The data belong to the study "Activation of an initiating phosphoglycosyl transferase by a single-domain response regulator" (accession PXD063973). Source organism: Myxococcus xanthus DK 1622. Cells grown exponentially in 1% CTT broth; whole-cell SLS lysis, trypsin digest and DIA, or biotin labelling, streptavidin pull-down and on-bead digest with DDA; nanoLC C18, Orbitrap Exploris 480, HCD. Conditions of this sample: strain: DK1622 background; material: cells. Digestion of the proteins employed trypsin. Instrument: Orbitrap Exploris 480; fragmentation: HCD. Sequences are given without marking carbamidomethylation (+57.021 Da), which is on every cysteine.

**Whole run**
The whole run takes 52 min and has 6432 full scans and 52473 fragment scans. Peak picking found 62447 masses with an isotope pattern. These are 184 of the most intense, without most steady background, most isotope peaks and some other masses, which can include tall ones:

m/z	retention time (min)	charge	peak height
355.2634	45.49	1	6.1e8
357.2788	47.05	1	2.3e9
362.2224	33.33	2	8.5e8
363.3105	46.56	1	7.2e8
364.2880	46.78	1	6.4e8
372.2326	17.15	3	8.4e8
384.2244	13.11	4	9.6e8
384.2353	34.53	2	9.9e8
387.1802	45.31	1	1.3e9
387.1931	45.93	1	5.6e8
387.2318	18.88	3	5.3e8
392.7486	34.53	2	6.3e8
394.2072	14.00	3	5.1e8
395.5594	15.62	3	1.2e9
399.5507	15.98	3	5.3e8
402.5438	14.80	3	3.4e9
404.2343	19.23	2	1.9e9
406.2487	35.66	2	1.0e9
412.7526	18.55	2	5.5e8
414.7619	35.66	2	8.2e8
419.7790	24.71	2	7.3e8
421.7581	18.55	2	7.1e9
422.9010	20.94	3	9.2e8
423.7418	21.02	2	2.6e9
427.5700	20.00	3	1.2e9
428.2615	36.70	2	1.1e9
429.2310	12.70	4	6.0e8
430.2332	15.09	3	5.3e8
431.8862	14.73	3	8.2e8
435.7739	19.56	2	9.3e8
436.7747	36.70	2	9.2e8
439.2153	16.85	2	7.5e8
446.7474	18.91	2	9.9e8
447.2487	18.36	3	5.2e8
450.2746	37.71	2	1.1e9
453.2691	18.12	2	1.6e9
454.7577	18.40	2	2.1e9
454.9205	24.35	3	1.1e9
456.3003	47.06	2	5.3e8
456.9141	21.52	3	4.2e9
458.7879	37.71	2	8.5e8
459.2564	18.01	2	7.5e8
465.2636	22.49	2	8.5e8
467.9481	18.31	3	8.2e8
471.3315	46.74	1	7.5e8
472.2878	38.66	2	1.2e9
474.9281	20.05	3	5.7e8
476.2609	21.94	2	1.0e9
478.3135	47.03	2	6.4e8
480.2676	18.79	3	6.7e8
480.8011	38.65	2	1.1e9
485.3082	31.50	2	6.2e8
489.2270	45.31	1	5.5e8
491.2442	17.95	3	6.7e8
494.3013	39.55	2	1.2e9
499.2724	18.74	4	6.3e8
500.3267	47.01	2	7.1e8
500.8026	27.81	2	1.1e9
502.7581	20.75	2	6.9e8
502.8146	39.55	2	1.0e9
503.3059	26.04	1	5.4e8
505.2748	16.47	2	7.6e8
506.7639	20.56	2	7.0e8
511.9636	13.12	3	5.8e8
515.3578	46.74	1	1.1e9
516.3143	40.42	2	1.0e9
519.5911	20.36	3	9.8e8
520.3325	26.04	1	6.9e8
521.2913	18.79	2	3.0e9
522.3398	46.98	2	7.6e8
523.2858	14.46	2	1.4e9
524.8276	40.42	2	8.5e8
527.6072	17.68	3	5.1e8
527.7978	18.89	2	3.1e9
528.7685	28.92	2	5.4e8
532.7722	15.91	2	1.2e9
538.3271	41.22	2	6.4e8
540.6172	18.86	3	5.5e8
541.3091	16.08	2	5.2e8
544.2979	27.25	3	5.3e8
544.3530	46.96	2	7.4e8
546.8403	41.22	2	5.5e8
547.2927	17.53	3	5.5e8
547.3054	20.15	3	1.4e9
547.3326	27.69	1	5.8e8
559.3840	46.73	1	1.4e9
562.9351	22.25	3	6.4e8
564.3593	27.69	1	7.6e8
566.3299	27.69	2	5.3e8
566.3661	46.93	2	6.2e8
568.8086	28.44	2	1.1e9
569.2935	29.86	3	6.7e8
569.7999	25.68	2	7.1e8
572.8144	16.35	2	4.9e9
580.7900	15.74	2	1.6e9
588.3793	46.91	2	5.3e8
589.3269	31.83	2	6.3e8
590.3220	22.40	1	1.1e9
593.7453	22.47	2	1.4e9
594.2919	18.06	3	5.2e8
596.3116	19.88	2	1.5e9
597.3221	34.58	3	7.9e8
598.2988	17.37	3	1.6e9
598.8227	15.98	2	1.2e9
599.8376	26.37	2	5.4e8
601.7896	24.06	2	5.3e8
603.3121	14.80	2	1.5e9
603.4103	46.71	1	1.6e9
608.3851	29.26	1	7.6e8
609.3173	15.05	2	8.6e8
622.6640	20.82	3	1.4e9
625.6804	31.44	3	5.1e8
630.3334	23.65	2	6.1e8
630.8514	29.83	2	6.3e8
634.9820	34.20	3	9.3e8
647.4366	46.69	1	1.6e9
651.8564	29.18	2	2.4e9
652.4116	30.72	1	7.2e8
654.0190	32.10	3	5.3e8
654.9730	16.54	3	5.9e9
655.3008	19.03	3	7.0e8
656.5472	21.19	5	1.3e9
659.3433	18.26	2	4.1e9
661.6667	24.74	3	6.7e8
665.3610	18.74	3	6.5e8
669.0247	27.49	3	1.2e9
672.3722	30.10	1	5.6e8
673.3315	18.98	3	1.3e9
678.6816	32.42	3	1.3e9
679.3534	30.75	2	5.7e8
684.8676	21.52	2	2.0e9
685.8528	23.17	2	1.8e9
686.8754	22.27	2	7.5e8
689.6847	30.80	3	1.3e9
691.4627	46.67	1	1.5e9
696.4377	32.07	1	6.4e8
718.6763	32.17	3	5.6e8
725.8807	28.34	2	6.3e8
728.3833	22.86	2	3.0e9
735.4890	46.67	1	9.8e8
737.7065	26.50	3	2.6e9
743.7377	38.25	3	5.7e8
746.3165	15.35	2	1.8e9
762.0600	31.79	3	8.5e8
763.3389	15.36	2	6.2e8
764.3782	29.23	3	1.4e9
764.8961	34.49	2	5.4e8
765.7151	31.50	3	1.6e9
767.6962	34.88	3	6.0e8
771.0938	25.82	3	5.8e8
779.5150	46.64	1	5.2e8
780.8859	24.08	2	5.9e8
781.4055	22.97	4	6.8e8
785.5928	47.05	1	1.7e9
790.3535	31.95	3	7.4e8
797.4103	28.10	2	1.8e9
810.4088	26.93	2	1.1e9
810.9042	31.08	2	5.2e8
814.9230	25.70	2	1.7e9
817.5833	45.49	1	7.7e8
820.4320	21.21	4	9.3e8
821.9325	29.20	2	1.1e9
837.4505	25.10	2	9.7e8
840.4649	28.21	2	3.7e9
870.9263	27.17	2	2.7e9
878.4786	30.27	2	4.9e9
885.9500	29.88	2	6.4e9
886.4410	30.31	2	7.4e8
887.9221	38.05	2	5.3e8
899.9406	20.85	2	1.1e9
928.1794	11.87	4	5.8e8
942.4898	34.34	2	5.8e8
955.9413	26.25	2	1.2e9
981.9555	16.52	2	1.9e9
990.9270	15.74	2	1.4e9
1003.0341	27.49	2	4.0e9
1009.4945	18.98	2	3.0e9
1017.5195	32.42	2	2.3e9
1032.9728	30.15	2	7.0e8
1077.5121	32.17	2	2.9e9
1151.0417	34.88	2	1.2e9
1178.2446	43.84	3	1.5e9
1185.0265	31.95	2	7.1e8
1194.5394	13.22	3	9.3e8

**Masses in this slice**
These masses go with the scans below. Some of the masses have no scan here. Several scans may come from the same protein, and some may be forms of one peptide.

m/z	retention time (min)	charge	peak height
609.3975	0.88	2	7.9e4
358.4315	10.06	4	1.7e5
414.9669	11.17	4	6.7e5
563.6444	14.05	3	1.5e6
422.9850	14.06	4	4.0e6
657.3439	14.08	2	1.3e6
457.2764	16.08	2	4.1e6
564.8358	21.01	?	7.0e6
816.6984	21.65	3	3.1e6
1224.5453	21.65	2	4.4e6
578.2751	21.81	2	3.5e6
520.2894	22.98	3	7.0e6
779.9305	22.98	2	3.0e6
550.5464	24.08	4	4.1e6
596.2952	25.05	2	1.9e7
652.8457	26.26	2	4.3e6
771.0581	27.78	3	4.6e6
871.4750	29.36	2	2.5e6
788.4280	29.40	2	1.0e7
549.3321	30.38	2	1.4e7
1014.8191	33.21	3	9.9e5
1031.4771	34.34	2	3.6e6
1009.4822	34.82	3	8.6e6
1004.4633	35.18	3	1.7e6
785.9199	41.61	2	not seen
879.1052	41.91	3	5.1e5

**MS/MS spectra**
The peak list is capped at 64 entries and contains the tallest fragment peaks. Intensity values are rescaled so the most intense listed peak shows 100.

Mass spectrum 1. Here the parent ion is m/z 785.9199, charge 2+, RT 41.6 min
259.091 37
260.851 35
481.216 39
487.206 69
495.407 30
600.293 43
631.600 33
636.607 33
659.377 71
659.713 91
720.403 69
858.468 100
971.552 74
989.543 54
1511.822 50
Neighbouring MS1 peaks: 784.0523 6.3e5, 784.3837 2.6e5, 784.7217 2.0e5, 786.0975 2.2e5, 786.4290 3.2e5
Interpreted peaks: 659.377 y6+, 858.468 y8+ +AQ, 971.552 y9+ +L, 487.206 b4+, 600.293 b5+ +L
Candidate sequences:
  DIEELLAQINDIGK (very likely, 90%)
Source protein: PilO (pilO, Q306N4)

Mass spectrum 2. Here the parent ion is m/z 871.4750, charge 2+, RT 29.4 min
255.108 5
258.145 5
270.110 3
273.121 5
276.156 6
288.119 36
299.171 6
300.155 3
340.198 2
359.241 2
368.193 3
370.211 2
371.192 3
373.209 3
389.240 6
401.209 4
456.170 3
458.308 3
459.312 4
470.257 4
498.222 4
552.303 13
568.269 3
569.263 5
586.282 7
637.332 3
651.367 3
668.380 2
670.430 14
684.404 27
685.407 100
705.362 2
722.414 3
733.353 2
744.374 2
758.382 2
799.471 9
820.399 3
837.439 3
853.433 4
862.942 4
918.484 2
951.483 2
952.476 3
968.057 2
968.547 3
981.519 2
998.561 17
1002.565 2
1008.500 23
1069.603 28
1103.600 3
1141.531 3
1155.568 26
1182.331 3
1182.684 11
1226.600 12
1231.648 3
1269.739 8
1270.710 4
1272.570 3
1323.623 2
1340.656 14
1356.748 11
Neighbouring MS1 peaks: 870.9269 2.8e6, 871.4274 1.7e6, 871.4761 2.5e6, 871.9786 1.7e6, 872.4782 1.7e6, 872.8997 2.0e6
Interpreted peaks: 359.241 y3+ +LAR, 670.430 y6+ +PLT, 799.471 y7+ +E, 998.561 y9+ +QA, 1069.603 y10+ +A, 1182.684 y11+ +L, 1269.739 y12+ +S, 1356.748 y13+ +S, 273.121 b3+ +GQS, 255.108 b3-H2O+, 368.193 b4-H2O+
Candidate sequences:
  GQSLSSLAQAEPLTLAR (near certain, 99%)
Source protein: Serine/threonine protein kinase (MXAN_0882, Q1DDY0)
Apparently also in the isolation window: SEALNAFGNDAVYIEK, charge 2, m/z 870.93; its peaks: 276.156 y2+, 288.119 b3+, 389.240 y3+, 552.303 y4+, 586.282 b6+, 722.414 y6+, 733.353 b7+, 837.439 y7+, 951.483 y8+, 1008.500 y9+, 1155.568 y10+, 1226.600 y11+, 1340.656 y12+

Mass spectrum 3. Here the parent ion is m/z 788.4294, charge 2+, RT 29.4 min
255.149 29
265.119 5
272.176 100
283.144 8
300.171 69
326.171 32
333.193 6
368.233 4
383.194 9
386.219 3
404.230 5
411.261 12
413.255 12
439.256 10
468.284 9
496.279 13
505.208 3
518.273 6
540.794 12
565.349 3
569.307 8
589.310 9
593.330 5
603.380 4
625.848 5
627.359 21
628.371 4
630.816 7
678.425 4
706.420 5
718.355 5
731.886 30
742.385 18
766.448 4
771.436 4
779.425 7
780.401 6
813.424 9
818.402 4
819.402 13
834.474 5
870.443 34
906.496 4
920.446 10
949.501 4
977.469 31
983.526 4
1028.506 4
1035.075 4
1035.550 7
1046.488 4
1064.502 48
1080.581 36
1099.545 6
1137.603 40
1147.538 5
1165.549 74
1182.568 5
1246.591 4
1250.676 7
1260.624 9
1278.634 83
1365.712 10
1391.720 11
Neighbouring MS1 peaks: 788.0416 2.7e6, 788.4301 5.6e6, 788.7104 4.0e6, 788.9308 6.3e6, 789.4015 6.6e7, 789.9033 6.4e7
Interpreted peaks: none
Candidate sequences: no reliable match
Seems to contain ions of: LPDLGPIGANGLANPR, charge 2, m/z 787.94; its peaks: 326.171 b3+, 439.256 b4+, 496.279 b5+, 593.330 b6+, 627.359 y6+, 834.474 b9+

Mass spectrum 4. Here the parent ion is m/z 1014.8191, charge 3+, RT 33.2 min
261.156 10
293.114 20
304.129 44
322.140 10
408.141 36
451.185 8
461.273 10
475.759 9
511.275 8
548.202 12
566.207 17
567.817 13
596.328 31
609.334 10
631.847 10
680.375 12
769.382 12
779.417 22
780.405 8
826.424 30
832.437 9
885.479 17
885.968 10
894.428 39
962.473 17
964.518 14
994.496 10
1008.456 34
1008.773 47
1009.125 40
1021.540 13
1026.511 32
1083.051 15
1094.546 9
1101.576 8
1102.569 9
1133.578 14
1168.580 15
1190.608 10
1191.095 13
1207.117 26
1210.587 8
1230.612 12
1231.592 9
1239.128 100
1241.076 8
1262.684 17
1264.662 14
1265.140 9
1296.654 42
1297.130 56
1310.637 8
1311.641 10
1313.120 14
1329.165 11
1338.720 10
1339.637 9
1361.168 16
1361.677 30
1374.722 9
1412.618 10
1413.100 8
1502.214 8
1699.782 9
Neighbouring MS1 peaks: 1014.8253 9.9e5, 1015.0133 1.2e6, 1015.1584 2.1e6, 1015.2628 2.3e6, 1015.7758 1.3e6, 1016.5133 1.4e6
Interpreted peaks: 1026.511 y17++, 1083.051 y18++ +I, 1133.578 y19++ +T, 1190.608 y20++ +N, 1239.128 y21++ +P, 1296.654 y22++ +D, 1361.168 y23++ +E, 322.140 b3+ +GTY, 451.185 b4+ +E, 566.207 b5+ +D, 779.417 y13-H2O++, 1101.576 y19-CH4SO++, 1230.612 y21-NH3++, 1329.165 y23-CH4SO++, 304.129 b3-H2O+, 548.202 b5-H2O+, 1009.125 prec-NH3+++, 408.141 internal YED, 1361.677 y23++ isotope
Candidate sequences:
  GTYEDPNTIEM[Oxidation]LSDRFNENDLQLIAK (very likely, 90%)
Source protein: Penicillin-binding protein activator LpoB (MXAN_5684, Q1D0K1)

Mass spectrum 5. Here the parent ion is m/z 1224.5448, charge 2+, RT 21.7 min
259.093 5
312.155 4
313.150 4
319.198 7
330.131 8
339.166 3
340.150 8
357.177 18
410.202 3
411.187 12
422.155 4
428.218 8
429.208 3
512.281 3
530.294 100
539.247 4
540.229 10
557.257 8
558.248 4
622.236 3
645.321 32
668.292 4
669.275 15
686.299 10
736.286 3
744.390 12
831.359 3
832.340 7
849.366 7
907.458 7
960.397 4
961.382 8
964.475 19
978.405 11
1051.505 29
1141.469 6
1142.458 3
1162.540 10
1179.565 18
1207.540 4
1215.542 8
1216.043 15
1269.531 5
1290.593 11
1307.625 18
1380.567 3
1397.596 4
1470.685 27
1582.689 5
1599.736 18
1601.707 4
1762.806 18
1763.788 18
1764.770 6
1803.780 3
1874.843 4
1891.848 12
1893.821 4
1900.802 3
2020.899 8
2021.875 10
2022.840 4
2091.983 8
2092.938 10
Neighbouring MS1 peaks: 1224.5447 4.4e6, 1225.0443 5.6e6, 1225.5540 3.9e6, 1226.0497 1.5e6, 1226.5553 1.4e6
Interpreted peaks: 319.198 y3+ +TAK, 530.294 y5+ +PN, 645.321 y6+ +D, 744.390 y7+ +V, 907.458 y8+ +Y, 964.475 y9+ +G, 1051.505 y10+ +S, 1179.565 y11+ +Q, 1307.625 y12+ +Q, 1470.685 y13+ +Y, 1599.736 y14+ +E, 1762.806 y15+ +Y, 1891.848 y16+ +E, 2020.899 y17+ +E, 357.177 b3+ +QDI, 428.218 b4+ +A, 557.257 b5+ +E, 686.299 b6+ +E, 849.366 b7+ +Y, 978.405 b8+ +E, 1141.469 b9+ +Y, 1269.531 b10+ +Q, 1397.596 b11+ +Q, 1803.780 b15+, 512.281 y5-H2O+, 1162.540 y11-NH3+, 1290.593 y12-NH3+, 1582.689 y14-NH3+, 339.166 b3-H2O+, 340.150 b3-NH3+, 410.202 b4-H2O+, 411.187 b4-NH3+, 539.247 b5-H2O+, 540.229 b5-NH3+, 668.292 b6-H2O+, 669.275 b6-NH3+, 831.359 b7-H2O+, 832.340 b7-NH3+, 960.397 b8-H2O+, 961.382 b8-NH3+, 1380.567 b11-NH3+, 1900.802 b16-H2O+, 1215.542 prec-H2O++, 1216.043 prec-NH3++, 259.093 internal EE, 312.155 internal VDP, 313.150 internal PNT, 330.131 internal AEE, 422.155 internal EEY
Candidate sequences:
  QDIAEEYEYQQSGYVDPNTAK (near certain, 99%)
Source protein: Penicillin-binding protein activator LpoB (MXAN_5684, Q1D0K1)

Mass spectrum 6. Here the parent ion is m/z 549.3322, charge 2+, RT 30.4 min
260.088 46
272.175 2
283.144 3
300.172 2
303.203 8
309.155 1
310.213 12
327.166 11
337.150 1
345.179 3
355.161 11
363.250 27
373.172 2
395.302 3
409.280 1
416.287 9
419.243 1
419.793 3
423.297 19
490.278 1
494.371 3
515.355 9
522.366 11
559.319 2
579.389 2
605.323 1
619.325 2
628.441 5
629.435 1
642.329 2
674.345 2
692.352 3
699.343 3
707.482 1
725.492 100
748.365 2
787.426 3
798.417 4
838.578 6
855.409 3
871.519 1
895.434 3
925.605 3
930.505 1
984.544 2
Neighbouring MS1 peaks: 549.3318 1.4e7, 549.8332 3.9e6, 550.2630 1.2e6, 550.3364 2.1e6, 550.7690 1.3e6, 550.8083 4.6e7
Interpreted peaks: 303.203 y3+ +VGK, 416.287 y4+ +L, 515.355 y5+ +V, 628.441 y6+ +I, 725.492 y7+ +P, 363.250 y7++, 838.578 y8+ +L, 419.793 y8++, 925.605 y9+ +S, 260.088 b3+ +DGS, 373.172 b4+ +L, 355.161 b4-H2O+, 345.179 a4+, 310.213 internal PIV, 423.297 internal LPIV, 522.366 internal PIVLV, 579.389 internal PIVLVG
Candidate sequences:
  DGSLPIVLVGK (near certain, 99%)
Source protein: Penicillin-binding protein activator LpoB (MXAN_5684, Q1D0K1)

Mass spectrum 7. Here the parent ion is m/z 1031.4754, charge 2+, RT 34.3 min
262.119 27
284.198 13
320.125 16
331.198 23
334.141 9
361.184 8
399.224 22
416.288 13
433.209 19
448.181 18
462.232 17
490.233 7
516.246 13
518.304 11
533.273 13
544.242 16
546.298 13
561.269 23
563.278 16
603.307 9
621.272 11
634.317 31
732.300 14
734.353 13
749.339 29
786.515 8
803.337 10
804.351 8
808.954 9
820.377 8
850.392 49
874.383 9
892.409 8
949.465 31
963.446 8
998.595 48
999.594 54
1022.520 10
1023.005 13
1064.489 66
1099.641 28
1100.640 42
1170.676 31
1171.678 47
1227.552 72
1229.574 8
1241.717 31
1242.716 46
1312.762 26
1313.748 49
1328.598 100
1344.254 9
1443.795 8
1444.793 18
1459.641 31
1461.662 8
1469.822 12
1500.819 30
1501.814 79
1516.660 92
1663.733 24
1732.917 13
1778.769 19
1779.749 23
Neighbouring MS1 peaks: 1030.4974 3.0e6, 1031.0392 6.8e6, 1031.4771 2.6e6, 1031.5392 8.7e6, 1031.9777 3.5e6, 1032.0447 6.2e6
Interpreted peaks: 361.184 y3+ +GER, 462.232 y4+ +T, 563.278 y5+ +T, 634.317 y6+ +A, 749.339 y7+ +D, 850.392 y8+ +T, 949.465 y9+ +V, 1064.489 y10+ +D, 1227.552 y11+ +Y, 1328.598 y12+ +T, 1459.641 y13+ +M, 1516.660 y14+ +G, 1663.733 y15+ +F, 1778.769 y16+ +D, 284.198 b3+ +GIL, 399.224 b4+ +D, 546.298 b5+ +F, 734.353 b7+ +GM, 320.125 internal DFG, 433.209 internal LDFG
Candidate sequences:
  GILDFGMTYDVTDATTGER (near certain, 99%)
Source protein: Uncharacterized protein (MXAN_6981, Q1CWX8)
Apparently also in the isolation window: GEFNIGMAAATPDGLTVAVVK, charge 2, m/z 1031.04; its peaks: 334.141 b3+, 416.288 y4+, 448.181 b4+, 561.269 b5+, 786.515 y8+, 998.595 y10+, 1099.641 y11+, 1170.676 y12+, 1241.717 y13+, 1443.795 y15+, 1500.819 y16+

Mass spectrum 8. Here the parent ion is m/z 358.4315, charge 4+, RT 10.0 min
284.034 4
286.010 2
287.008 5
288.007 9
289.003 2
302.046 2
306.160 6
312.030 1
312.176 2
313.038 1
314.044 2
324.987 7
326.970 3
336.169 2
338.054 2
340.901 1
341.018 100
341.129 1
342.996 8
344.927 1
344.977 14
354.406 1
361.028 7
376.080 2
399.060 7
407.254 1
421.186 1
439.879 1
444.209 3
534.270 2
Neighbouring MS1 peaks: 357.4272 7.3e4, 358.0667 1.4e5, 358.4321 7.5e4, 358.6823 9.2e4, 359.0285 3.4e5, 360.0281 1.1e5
Interpreted peaks: 306.160 y2+ +MR, 421.186 y3+ +D, 534.270 y4+ +I, 336.169 y5++ +H, 444.209 y7++ +SE, 439.879 y11+++
Candidate sequences:
  LKNSTSEHIDMR (very likely, 90%)
Source protein: Penicillin-binding protein activator LpoB (MXAN_5684, Q1D0K1)

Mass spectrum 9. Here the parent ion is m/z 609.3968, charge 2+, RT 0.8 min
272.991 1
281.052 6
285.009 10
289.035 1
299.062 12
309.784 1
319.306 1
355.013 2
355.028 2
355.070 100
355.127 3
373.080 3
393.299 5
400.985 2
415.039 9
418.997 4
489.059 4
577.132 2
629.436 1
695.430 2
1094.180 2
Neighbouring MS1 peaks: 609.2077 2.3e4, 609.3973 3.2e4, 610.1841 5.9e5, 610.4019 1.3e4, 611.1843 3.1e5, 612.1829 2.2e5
Interpreted peaks: none
Candidate sequences: no peptide assigned

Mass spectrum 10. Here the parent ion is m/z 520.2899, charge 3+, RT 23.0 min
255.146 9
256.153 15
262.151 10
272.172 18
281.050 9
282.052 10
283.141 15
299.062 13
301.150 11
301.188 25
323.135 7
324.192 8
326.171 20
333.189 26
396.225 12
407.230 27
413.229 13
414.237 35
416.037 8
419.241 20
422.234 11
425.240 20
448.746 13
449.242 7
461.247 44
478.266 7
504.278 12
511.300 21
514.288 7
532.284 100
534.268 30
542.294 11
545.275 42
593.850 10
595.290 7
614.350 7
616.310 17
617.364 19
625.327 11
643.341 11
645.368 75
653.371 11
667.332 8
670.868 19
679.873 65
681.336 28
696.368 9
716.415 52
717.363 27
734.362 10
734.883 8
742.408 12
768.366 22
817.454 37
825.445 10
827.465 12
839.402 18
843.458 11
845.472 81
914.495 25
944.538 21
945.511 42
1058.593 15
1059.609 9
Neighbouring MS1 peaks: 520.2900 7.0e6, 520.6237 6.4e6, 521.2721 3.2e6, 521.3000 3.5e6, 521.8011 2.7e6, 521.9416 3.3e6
Interpreted peaks: 333.189 y3+ +TGR, 461.247 y4+ +Q, 532.284 y5+ +A, 645.368 y6+ +L, 817.454 y8+ +TA, 945.511 y9+ +Q, 1058.593 y10+ +I, 593.850 y11++ +K, 679.873 y13++ +GD, 614.350 b6+, 742.408 b7+ +Q, 843.458 b8+ +T, 422.234 b8++, 914.495 b9+ +A, 514.288 b10++ +L, 670.868 y13-H2O++, 825.445 b8-H2O+, 413.229 b8-H2O++, 448.746 b9-H2O++, 449.242 b9-NH3++, 301.150 internal GDK, 414.237 internal LGDK
Candidate sequences:
  SLGDKIQTALAQTGR (near certain, 99%)
Source protein: Penicillin-binding protein activator LpoB (MXAN_5684, Q1D0K1)

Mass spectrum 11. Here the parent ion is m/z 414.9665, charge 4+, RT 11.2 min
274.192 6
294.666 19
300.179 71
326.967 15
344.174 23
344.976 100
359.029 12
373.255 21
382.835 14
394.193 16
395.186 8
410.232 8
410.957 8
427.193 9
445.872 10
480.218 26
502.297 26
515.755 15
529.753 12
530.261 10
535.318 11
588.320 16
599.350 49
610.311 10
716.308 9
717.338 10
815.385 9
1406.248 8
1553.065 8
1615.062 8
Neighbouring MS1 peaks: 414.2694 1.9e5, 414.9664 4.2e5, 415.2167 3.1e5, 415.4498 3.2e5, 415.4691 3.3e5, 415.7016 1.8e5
Interpreted peaks: 373.255 y3+ +VVR, 502.297 y4+ +E, 599.350 y5+ +P, 300.179 y5++, 480.218 b9++, 529.753 b10++ +V
Candidate sequences:
  DKPETHGHGVPEVVR (very likely, 90%)
Source protein: Voltage-gated chloride channel (MXAN_6307, Q1CYU1)

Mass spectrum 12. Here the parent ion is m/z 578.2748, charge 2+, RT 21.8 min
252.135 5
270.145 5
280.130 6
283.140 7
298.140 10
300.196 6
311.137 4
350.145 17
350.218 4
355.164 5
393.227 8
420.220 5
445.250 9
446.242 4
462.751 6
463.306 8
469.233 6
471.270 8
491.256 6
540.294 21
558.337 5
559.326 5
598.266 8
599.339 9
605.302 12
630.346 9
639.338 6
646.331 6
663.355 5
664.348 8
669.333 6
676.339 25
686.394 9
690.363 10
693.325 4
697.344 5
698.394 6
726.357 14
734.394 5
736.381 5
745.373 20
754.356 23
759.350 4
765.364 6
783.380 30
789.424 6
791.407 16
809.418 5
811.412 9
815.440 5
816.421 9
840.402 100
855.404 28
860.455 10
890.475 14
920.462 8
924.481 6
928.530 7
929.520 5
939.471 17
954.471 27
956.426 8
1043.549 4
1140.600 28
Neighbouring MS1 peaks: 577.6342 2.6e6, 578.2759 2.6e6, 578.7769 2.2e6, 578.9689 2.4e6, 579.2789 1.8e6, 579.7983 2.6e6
Interpreted peaks: 393.227 y3+ +FAR, 540.294 y4+ +F, 669.333 y5+ +E, 726.357 y6+ +G, 783.380 y7+ +G, 840.402 y8+ +G, 939.471 y9+ +V, 765.364 y7-H2O+, 298.140 b3-H2O+, 355.164 b4-H2O+
Candidate sequences:
  ESVGGGEFFAR (near certain, 99%)
Source protein: PilO (pilO, Q306N4)
Apparently also in the isolation window: EAQSESLQAIANATGSR, charge 3, m/z 578.29; its peaks: 420.220 y4+, 491.256 y5+, 605.302 y6+, 676.339 y7+, 789.424 y8+, 860.455 y9+

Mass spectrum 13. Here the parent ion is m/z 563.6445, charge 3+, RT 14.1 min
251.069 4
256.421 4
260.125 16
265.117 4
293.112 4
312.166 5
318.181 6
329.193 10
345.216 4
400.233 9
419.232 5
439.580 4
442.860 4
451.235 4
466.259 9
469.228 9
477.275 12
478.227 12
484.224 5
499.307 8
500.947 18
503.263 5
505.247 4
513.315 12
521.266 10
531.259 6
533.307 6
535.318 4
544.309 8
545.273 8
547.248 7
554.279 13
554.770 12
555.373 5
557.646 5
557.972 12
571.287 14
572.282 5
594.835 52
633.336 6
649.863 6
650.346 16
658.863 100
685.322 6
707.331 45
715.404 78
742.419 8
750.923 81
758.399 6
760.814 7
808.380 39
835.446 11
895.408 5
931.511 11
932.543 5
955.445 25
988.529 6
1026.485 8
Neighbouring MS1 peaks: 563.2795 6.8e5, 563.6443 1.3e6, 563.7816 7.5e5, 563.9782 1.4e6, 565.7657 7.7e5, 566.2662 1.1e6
Interpreted peaks: 329.193 y3+ +PGR, 400.233 y4+ +A, 513.315 y5+ +L, 931.511 y9+, 466.259 y9++, 544.309 y10++ +R, 594.835 y11++ +T, 658.863 y12++ +Q, 715.404 y13++ +L, 477.275 y13+++, 750.923 y14++ +A, 260.125 b3+ +STA, 312.166 y3-NH3+, 649.863 y12-H2O++, 650.346 y12-NH3++, 419.232 b8-H2O++, 557.646 prec-H2O+++, 557.972 prec-NH3+++
Candidate sequences:
  STALQTRPPSHLAPGR (near certain, 99%)
Source protein: Uncharacterized protein (MXAN_6981, Q1CWX8)

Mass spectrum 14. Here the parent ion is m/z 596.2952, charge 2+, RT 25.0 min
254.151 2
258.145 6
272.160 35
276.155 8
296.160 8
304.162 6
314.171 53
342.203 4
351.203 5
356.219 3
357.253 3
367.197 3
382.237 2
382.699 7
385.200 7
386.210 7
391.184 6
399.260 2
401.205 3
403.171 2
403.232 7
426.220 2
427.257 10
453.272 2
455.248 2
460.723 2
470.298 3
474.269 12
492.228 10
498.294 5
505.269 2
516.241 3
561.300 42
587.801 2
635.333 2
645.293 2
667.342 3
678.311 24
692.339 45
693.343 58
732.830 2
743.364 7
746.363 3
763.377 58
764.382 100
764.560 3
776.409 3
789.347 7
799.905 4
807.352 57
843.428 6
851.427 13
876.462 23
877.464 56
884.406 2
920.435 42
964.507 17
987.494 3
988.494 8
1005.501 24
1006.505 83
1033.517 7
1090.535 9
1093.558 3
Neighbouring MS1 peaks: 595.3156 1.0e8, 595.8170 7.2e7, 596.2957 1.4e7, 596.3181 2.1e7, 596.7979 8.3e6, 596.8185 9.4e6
Interpreted peaks: 276.155 y2+ +EK, 391.184 y3+ +D, 492.228 y4+ +T, 678.311 y5+ +W, 807.352 y6+ +E, 920.435 y7+ +I, 460.723 y7++, 1033.517 y8+ +L, 1090.535 y9+ +G, 272.160 b3+ +TGL, 258.145 y2-H2O+, 789.347 y6-H2O+, 254.151 b3-H2O+, 356.219 internal LIE
Candidate sequences:
  TGLIEWTDEK (very likely, 90%)
Source protein: Penicillin-binding protein activator LpoB (MXAN_5684, Q1D0K1)
Apparently also in the isolation window: AIELAMSAVER, charge 2, m/z 595.32; its peaks: 304.162 y2+, 314.171 b3+, 403.232 y3+, 427.257 b4+, 474.269 y4+, 498.294 b5+, 561.300 y5+, 692.339 y6+, 763.377 y7+, 876.462 y8+, 1005.501 y9+

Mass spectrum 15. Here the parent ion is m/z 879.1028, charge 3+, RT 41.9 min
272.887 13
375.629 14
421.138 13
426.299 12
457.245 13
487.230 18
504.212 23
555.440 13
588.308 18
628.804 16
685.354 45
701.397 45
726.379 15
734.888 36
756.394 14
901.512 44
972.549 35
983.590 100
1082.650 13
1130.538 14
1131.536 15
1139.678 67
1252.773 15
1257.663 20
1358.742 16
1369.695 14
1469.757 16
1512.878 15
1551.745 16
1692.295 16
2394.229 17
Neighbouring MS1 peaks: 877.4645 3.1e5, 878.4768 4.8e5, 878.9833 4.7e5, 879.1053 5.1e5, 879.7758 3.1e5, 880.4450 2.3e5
Interpreted peaks: 588.308 y5+, 701.397 y6+ +I, 901.512 y8+ +SI, 972.549 y9+ +A, 1257.663 y12+ +GDL, 1358.742 y13+ +T, 1130.538 b11+, 421.138 internal M[Oxidation]TGD, 1131.536 b11+ isotope
Candidate sequences:
  GPGQQTSVDFLM[Oxidation]TGDLASIIQEVGR (very likely, 90%)
Source protein: Penicillin-binding protein activator LpoB (MXAN_5684, Q1D0K1)

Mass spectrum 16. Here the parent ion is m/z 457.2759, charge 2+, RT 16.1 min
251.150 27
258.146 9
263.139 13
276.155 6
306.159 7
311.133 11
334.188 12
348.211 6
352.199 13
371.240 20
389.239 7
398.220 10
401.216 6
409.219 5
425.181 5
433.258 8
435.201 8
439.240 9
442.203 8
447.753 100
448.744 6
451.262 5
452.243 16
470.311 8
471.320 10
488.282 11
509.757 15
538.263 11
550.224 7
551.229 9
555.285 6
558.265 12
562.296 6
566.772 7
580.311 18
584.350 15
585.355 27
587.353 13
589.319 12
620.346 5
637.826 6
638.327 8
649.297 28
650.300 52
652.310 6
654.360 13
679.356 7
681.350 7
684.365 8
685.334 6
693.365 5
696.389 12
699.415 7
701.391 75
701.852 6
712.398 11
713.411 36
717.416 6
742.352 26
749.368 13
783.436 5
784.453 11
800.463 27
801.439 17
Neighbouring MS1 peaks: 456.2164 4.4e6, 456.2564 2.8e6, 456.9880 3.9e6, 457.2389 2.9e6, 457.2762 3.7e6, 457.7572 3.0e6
Interpreted peaks: 488.282 y4+, 587.353 y5+ +V, 701.391 y6+ +N, 800.463 y7+ +V, 654.360 b6+, 684.365 y6-NH3+, 783.436 y7-NH3+
Candidate sequences:
  IVNVNNIK (near certain, 99%)
Source protein: PilO (pilO, Q306N4)
Apparently also in the isolation window: IHTVELNDGEKAELEK, charge 4, m/z 456.99; its peaks: 251.150 b2+, 276.155 y2+, 352.199 b3+, 389.239 y3+, 580.311 b5+, 589.319 y5+, 717.416 y6+

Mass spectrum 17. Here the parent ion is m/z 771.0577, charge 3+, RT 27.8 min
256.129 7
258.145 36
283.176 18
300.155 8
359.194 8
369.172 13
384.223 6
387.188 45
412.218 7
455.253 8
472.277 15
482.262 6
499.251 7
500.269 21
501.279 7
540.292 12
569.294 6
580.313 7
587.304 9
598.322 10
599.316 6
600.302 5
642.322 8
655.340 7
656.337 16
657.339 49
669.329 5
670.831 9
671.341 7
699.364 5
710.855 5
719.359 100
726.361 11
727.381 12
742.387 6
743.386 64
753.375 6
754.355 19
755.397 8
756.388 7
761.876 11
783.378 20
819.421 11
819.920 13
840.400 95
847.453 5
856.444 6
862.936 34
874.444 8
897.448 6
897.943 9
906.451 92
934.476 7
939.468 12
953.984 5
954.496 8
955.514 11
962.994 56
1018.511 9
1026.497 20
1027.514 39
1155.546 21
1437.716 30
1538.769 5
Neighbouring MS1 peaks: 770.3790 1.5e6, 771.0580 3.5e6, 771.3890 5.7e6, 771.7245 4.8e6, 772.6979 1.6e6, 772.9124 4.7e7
Against scan 12, the neutral mass is about 1155.62 Da heavier. Shared peaks include scan 12's y4+, y5+, y6+, y7+, y8+ and y9+.
Interpreted peaks: 540.292 y4+, 669.329 y5+ +E, 726.361 y6+ +G, 783.378 y7+ +G, 840.400 y8+ +G, 939.468 y9+ +V, 1026.497 y10+ +S, 1155.546 y11+ +E, 642.322 y12++ +K, 670.831 y13++ +G, 1437.716 y14+ +P, 719.359 y14++, 1538.769 y15+ +T, 819.421 y16++ +V, 862.936 y17++ +S, 906.451 y18++ +S, 962.994 y19++ +L, 1027.514 y20++ +E, 258.145 b3+ +SGL, 387.188 b4+ +E, 500.269 b5+ +L, 587.304 b6+ +S, 874.444 b9+ +SVT, 710.855 y14-NH3++, 897.448 y18-H2O++, 897.943 y18-NH3++, 953.984 y19-H2O++, 1018.511 y20-H2O++, 369.172 b4-H2O+, 482.262 b5-H2O+, 569.294 b6-H2O+, 755.397 b8-H2O+, 856.444 b9-H2O+, 727.381 b15-H2O++, 756.388 b16-NH3++, 359.194 a4+, 472.277 a5+, 256.129 internal TPG, 283.176 internal PGK, 300.155 internal GLE, 384.223 internal TPGK, 412.218 internal PGKE, 499.251 internal PGKES, 598.322 internal PGKESV, 819.920 y16++ isotope
Candidate sequences:
  SGLELSSVTPGKESVGGGEFFAR (near certain, 99%)
Source protein: PilO (pilO, Q306N4)

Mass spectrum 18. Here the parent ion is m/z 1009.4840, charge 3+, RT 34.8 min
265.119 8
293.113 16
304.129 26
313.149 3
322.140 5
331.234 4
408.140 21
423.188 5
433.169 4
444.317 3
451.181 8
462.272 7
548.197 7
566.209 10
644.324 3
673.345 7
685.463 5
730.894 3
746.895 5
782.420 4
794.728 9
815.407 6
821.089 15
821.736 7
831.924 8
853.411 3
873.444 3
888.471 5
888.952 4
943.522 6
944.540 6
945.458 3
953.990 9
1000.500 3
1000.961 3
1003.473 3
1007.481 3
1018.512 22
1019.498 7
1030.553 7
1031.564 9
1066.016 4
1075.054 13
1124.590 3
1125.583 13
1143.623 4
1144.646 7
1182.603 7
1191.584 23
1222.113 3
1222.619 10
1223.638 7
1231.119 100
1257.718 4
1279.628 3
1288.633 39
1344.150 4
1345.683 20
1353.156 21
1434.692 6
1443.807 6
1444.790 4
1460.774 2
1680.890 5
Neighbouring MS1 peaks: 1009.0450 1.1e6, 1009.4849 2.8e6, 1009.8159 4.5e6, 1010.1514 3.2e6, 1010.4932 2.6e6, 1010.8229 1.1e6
Relative to scan 4, the neutral mass is about 16.01 Da lighter. Shared peaks include scan 4's b3+, b4+ and b5+. Shifted by that mass, divided by the ion's charge: that scan's y17++ to 1018.512, y18++ to 1075.054, y19++ to 1125.583, y20++ to 1182.603, y21++ to 1231.119.
Interpreted peaks: 331.234 y3+ +IAK, 444.317 y4+ +L, 685.463 y6+ +LQ, 1460.774 y12+, 730.894 y12++, 831.924 y14++ +SD, 888.471 y15++ +L, 953.990 y16++ +M, 1018.512 y17++ +E, 1075.054 y18++ +I, 1125.583 y19++ +T, 1182.603 y20++ +N, 1231.119 y21++ +P, 1288.633 y22++ +D, 1353.156 y23++ +E, 1434.692 y24++ +Y, 322.140 b3+ +GTY, 451.181 b4+ +E, 566.209 b5+ +D, 644.324 y11-NH3++, 1222.113 y21-H2O++, 1222.619 y21-NH3++, 1279.628 y22-H2O++, 1344.150 y23-H2O++, 304.129 b3-H2O+, 433.169 b4-H2O+, 548.197 b5-H2O+, 423.188 a4+, 1003.473 prec-H2O+++, 265.119 internal TY, 293.113 internal YE, 313.149 internal PNT, 408.140 internal YED
Candidate sequences:
  GTYEDPNTIEMLSDRFNENDLQLIAK (near certain, 99%)
Source protein: Penicillin-binding protein activator LpoB (MXAN_5684, Q1D0K1)

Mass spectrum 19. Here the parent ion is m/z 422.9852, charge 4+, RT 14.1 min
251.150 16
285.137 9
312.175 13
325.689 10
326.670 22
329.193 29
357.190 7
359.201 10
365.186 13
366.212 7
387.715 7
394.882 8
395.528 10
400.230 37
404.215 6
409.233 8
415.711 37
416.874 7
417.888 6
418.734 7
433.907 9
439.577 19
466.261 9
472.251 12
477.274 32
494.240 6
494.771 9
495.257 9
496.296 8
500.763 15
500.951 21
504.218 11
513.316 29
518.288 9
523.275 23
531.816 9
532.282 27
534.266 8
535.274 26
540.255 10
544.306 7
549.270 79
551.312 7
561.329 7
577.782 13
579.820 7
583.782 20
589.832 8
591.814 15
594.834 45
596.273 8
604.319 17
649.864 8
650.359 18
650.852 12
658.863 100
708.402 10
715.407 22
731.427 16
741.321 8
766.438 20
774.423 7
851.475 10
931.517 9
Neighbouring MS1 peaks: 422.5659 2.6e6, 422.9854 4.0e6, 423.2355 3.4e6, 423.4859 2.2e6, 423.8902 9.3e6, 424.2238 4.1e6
The same neutral mass as scan 13, at another charge and at about the same time. The peaks in common include that scan's y5+, y9+, y9++, y10++, y11++, y12++, y13++ and y13+++.
Interpreted peaks: 329.193 y3+ +PGR, 400.230 y4+ +A, 513.316 y5+ +L, 325.689 y6++ +H, 931.517 y9+ +PPS, 466.261 y9++, 544.306 y10++ +R, 594.834 y11++ +T, 658.863 y12++ +Q, 439.577 y12+++, 715.407 y13++ +L, 477.274 y13+++, 500.951 y14+++ +A, 496.296 y5-NH3+, 649.864 y12-H2O++, 650.359 y12-NH3++, 418.734 prec-NH3++++
Candidate sequences:
  STALQTRPPSHLAPGR (near certain, 99%)
Source protein: Uncharacterized protein (MXAN_6981, Q1CWX8)

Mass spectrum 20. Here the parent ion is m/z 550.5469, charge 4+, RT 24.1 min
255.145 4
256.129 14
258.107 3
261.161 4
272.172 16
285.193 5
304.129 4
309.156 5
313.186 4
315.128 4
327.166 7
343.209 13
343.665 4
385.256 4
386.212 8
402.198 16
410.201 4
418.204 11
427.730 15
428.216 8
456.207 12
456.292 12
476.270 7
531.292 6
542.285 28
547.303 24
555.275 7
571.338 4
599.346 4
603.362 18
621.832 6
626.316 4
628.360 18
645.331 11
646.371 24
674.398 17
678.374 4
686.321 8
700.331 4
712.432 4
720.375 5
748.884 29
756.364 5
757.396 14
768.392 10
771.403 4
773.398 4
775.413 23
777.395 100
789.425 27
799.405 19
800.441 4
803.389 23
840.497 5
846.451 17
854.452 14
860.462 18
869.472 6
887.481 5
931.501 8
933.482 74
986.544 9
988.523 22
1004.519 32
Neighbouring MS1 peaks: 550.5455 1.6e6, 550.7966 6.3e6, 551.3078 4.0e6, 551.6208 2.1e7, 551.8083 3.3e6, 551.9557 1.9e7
Interpreted peaks: 418.204 y3+ +NER, 531.292 y4+ +L, 645.331 y5+ +N, 773.398 y6+ +Q, 599.346 b5+, 712.432 b6+ +L, 621.832 b11++, 678.374 b12++ +I, 476.270 b13+++ +A, 756.364 y6-NH3+, 700.331 y12-NH3++, 1004.519 b18-NH3++
Candidate sequences:
  KLDLELADKSEIAQNLNER (very likely, 90%)
Source protein: PilO (pilO, Q306N4)

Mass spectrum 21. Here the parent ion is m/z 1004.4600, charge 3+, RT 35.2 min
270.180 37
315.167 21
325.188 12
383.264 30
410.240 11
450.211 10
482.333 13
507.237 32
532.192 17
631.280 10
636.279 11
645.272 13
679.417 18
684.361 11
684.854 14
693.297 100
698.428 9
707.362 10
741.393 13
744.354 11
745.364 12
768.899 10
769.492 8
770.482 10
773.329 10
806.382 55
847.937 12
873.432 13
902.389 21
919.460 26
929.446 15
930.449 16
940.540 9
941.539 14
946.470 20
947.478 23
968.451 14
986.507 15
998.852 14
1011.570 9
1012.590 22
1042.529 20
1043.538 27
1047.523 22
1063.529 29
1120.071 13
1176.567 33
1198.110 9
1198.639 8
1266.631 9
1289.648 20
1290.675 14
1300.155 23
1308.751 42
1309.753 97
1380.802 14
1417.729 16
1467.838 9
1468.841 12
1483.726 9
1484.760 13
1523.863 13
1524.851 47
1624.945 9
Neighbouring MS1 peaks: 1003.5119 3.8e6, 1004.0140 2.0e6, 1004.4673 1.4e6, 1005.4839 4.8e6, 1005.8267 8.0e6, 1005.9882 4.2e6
Interpreted peaks: 450.211 y4+, 507.237 y5+ +G, 636.279 y6+ +E, 693.297 y7+ +G, 806.382 y8+ +L, 919.460 y9+ +L, 1047.523 y10+ +Q, 1176.567 y11+ +E, 1289.648 y12+ +L, 1417.729 y13+ +Q, 532.192 b5+, 645.272 b6+ +L, 773.329 b7+ +Q
Candidate sequences:
  ASDEELQEGSTLGNYQLEQLLGEGSMGR (very likely, 90%)
Source protein: Serine/threonine protein kinase (MXAN_0882, Q1DDY0)
Apparently also in the isolation window: GLVLVGSAPTVAGNPVALELK, charge 2, m/z 1003.08; its peaks: 270.180 b3+, 383.264 b4+, 482.333 b5+, 940.540 y9+, 1308.751 y13+

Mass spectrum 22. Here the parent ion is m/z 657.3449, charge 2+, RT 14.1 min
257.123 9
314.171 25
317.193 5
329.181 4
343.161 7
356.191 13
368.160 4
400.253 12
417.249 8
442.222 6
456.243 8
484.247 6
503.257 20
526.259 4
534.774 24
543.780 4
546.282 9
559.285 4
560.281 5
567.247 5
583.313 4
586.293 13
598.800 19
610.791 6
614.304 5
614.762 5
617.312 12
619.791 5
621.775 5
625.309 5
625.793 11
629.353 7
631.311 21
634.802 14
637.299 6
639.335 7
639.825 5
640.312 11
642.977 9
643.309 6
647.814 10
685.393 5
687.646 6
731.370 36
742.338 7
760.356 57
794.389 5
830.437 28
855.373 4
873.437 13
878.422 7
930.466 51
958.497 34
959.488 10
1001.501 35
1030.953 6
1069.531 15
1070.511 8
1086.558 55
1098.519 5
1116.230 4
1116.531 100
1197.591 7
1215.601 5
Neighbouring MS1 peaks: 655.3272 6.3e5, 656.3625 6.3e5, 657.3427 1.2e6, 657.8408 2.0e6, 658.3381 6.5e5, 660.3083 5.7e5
Interpreted peaks: 417.249 y3+ +LER, 546.282 y4+ +E, 731.370 y6+ +NA, 830.437 y7+ +V, 958.497 y8+ +Q, 1086.558 y9+ +Q, 543.780 y9++, 356.191 b3+ +VQQ, 484.247 b4+ +Q, 583.313 b5+ +V, 1069.531 y9-NH3+, 534.774 y9-H2O++, 1197.591 y10-NH3+, 598.800 y10-H2O++, 314.171 internal AEL
Candidate sequences:
  VQQQVNAELER (near certain, 99%)
Source protein: Lipoprotein (MXAN_4657, Q1D3F0)

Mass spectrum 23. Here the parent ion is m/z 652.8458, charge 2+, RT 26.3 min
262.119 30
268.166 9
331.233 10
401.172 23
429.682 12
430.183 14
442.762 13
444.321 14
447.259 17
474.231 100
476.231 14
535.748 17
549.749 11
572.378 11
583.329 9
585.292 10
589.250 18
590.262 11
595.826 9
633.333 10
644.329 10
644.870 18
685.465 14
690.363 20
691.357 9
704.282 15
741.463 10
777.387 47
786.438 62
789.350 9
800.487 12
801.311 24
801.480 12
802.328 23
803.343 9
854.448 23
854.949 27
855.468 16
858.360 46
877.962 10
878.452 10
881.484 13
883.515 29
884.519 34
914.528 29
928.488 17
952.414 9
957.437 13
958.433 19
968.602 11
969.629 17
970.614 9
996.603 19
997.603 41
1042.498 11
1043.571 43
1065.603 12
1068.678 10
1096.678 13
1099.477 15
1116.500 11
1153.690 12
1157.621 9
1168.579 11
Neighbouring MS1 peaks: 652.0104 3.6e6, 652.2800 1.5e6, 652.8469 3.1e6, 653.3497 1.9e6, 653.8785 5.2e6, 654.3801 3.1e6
Against scan 18, this peptide measures about 1721.75 Da lighter. The peaks in common include that scan's y3+, y4+ and y6+.
Interpreted peaks: 331.233 y3+ +IAK, 444.321 y4+ +L, 572.378 y5+ +Q, 685.465 y6+ +L, 800.487 y7+ +D, 914.528 y8+ +N, 1043.571 y9+ +E, 1157.621 y10+ +N, 262.119 b2+ +FN, 957.437 b8-NH3+, 644.329 prec-NH3++
Candidate sequences:
  FNENDLQLIAK (near certain, 99%)
Source protein: Penicillin-binding protein activator LpoB (MXAN_5684, Q1D0K1)
Apparently also in the isolation window: VFNVRPGLIVGPDDPSDR, charge 3, m/z 651.68; its peaks: 474.231 y4+, 704.282 y6+, 858.360 y8+, 883.515 b8+, 996.603 b9+

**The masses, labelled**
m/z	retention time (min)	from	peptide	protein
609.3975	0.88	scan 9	unknown	-
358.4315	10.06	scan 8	LKNSTSEHIDMR	Penicillin-binding protein activator LpoB (Q1D0K1)
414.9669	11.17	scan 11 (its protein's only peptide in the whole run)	DKPETHGHGVPEVVR	Voltage-gated chloride channel (Q1CYU1) (rests on one peptide)
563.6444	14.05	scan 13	STALQTRPPSHLAPGR	Uncharacterized protein (Q1CWX8)
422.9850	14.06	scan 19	STALQTRPPSHLAPGR	Uncharacterized protein (Q1CWX8)
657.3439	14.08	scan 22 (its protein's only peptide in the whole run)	VQQQVNAELER	Lipoprotein (Q1D3F0) (rests on one peptide)
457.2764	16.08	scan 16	IVNVNNIK	pilO
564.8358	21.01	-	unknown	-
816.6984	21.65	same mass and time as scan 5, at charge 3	QDIAEEYEYQQSGYVDPNTAK	Penicillin-binding protein activator LpoB (Q1D0K1)
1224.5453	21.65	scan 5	QDIAEEYEYQQSGYVDPNTAK	Penicillin-binding protein activator LpoB (Q1D0K1)
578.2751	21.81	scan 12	ESVGGGEFFAR	pilO
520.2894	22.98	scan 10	SLGDKIQTALAQTGR	Penicillin-binding protein activator LpoB (Q1D0K1)
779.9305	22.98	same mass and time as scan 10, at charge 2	SLGDKIQTALAQTGR	Penicillin-binding protein activator LpoB (Q1D0K1)
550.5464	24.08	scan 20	KLDLELADKSEIAQNLNER	pilO
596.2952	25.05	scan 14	TGLIEWTDEK	Penicillin-binding protein activator LpoB (Q1D0K1)
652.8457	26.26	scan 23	FNENDLQLIAK	Penicillin-binding protein activator LpoB (Q1D0K1)
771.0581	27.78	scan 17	SGLELSSVTPGKESVGGGEFFAR	pilO
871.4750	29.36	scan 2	GQSLSSLAQAEPLTLAR	Serine/threonine protein kinase (Q1DDY0)
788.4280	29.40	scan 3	unknown	-
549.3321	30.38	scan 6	DGSLPIVLVGK	Penicillin-binding protein activator LpoB (Q1D0K1)
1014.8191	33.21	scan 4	GTYEDPNTIEM[Oxidation]LSDRFNENDLQLIAK	Penicillin-binding protein activator LpoB (Q1D0K1)
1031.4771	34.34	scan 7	GILDFGMTYDVTDATTGER	Uncharacterized protein (Q1CWX8)
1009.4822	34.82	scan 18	GTYEDPNTIEMLSDRFNENDLQLIAK	Penicillin-binding protein activator LpoB (Q1D0K1)
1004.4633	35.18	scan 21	ASDEELQEGSTLGNYQLEQLLGEGSMGR	Serine/threonine protein kinase (Q1DDY0)
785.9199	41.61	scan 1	DIEELLAQINDIGK	pilO
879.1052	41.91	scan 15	GPGQQTSVDFLM[Oxidation]TGDLASIIQEVGR	Penicillin-binding protein activator LpoB (Q1D0K1)

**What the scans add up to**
- Scans 1, 12, 16, 17 and 20: 5 peptides of PilO (pilO, Q306N4). These scans cover residues 52-70, 93-106, 108-130 and 157-164 of its 205 residues.
- Scans 2 and 21: 2 peptides of Serine/threonine protein kinase (MXAN_0882, Q1DDY0). These scans cover residues 26-53 and 125-141 of its 497 residues.
- Scans 4, 5, 6, 8, 10, 14, 15, 18 and 23: 8 peptides of Penicillin-binding protein activator LpoB (MXAN_5684, Q1D0K1). These scans cover residues 28-53, 71-108, 118-163 and 180-189 of its 202 residues.
- Scans 7, 13 and 19: 2 peptides of Uncharacterized protein (MXAN_6981, Q1CWX8). These scans cover residues 6-21 and 84-102 of its 209 residues.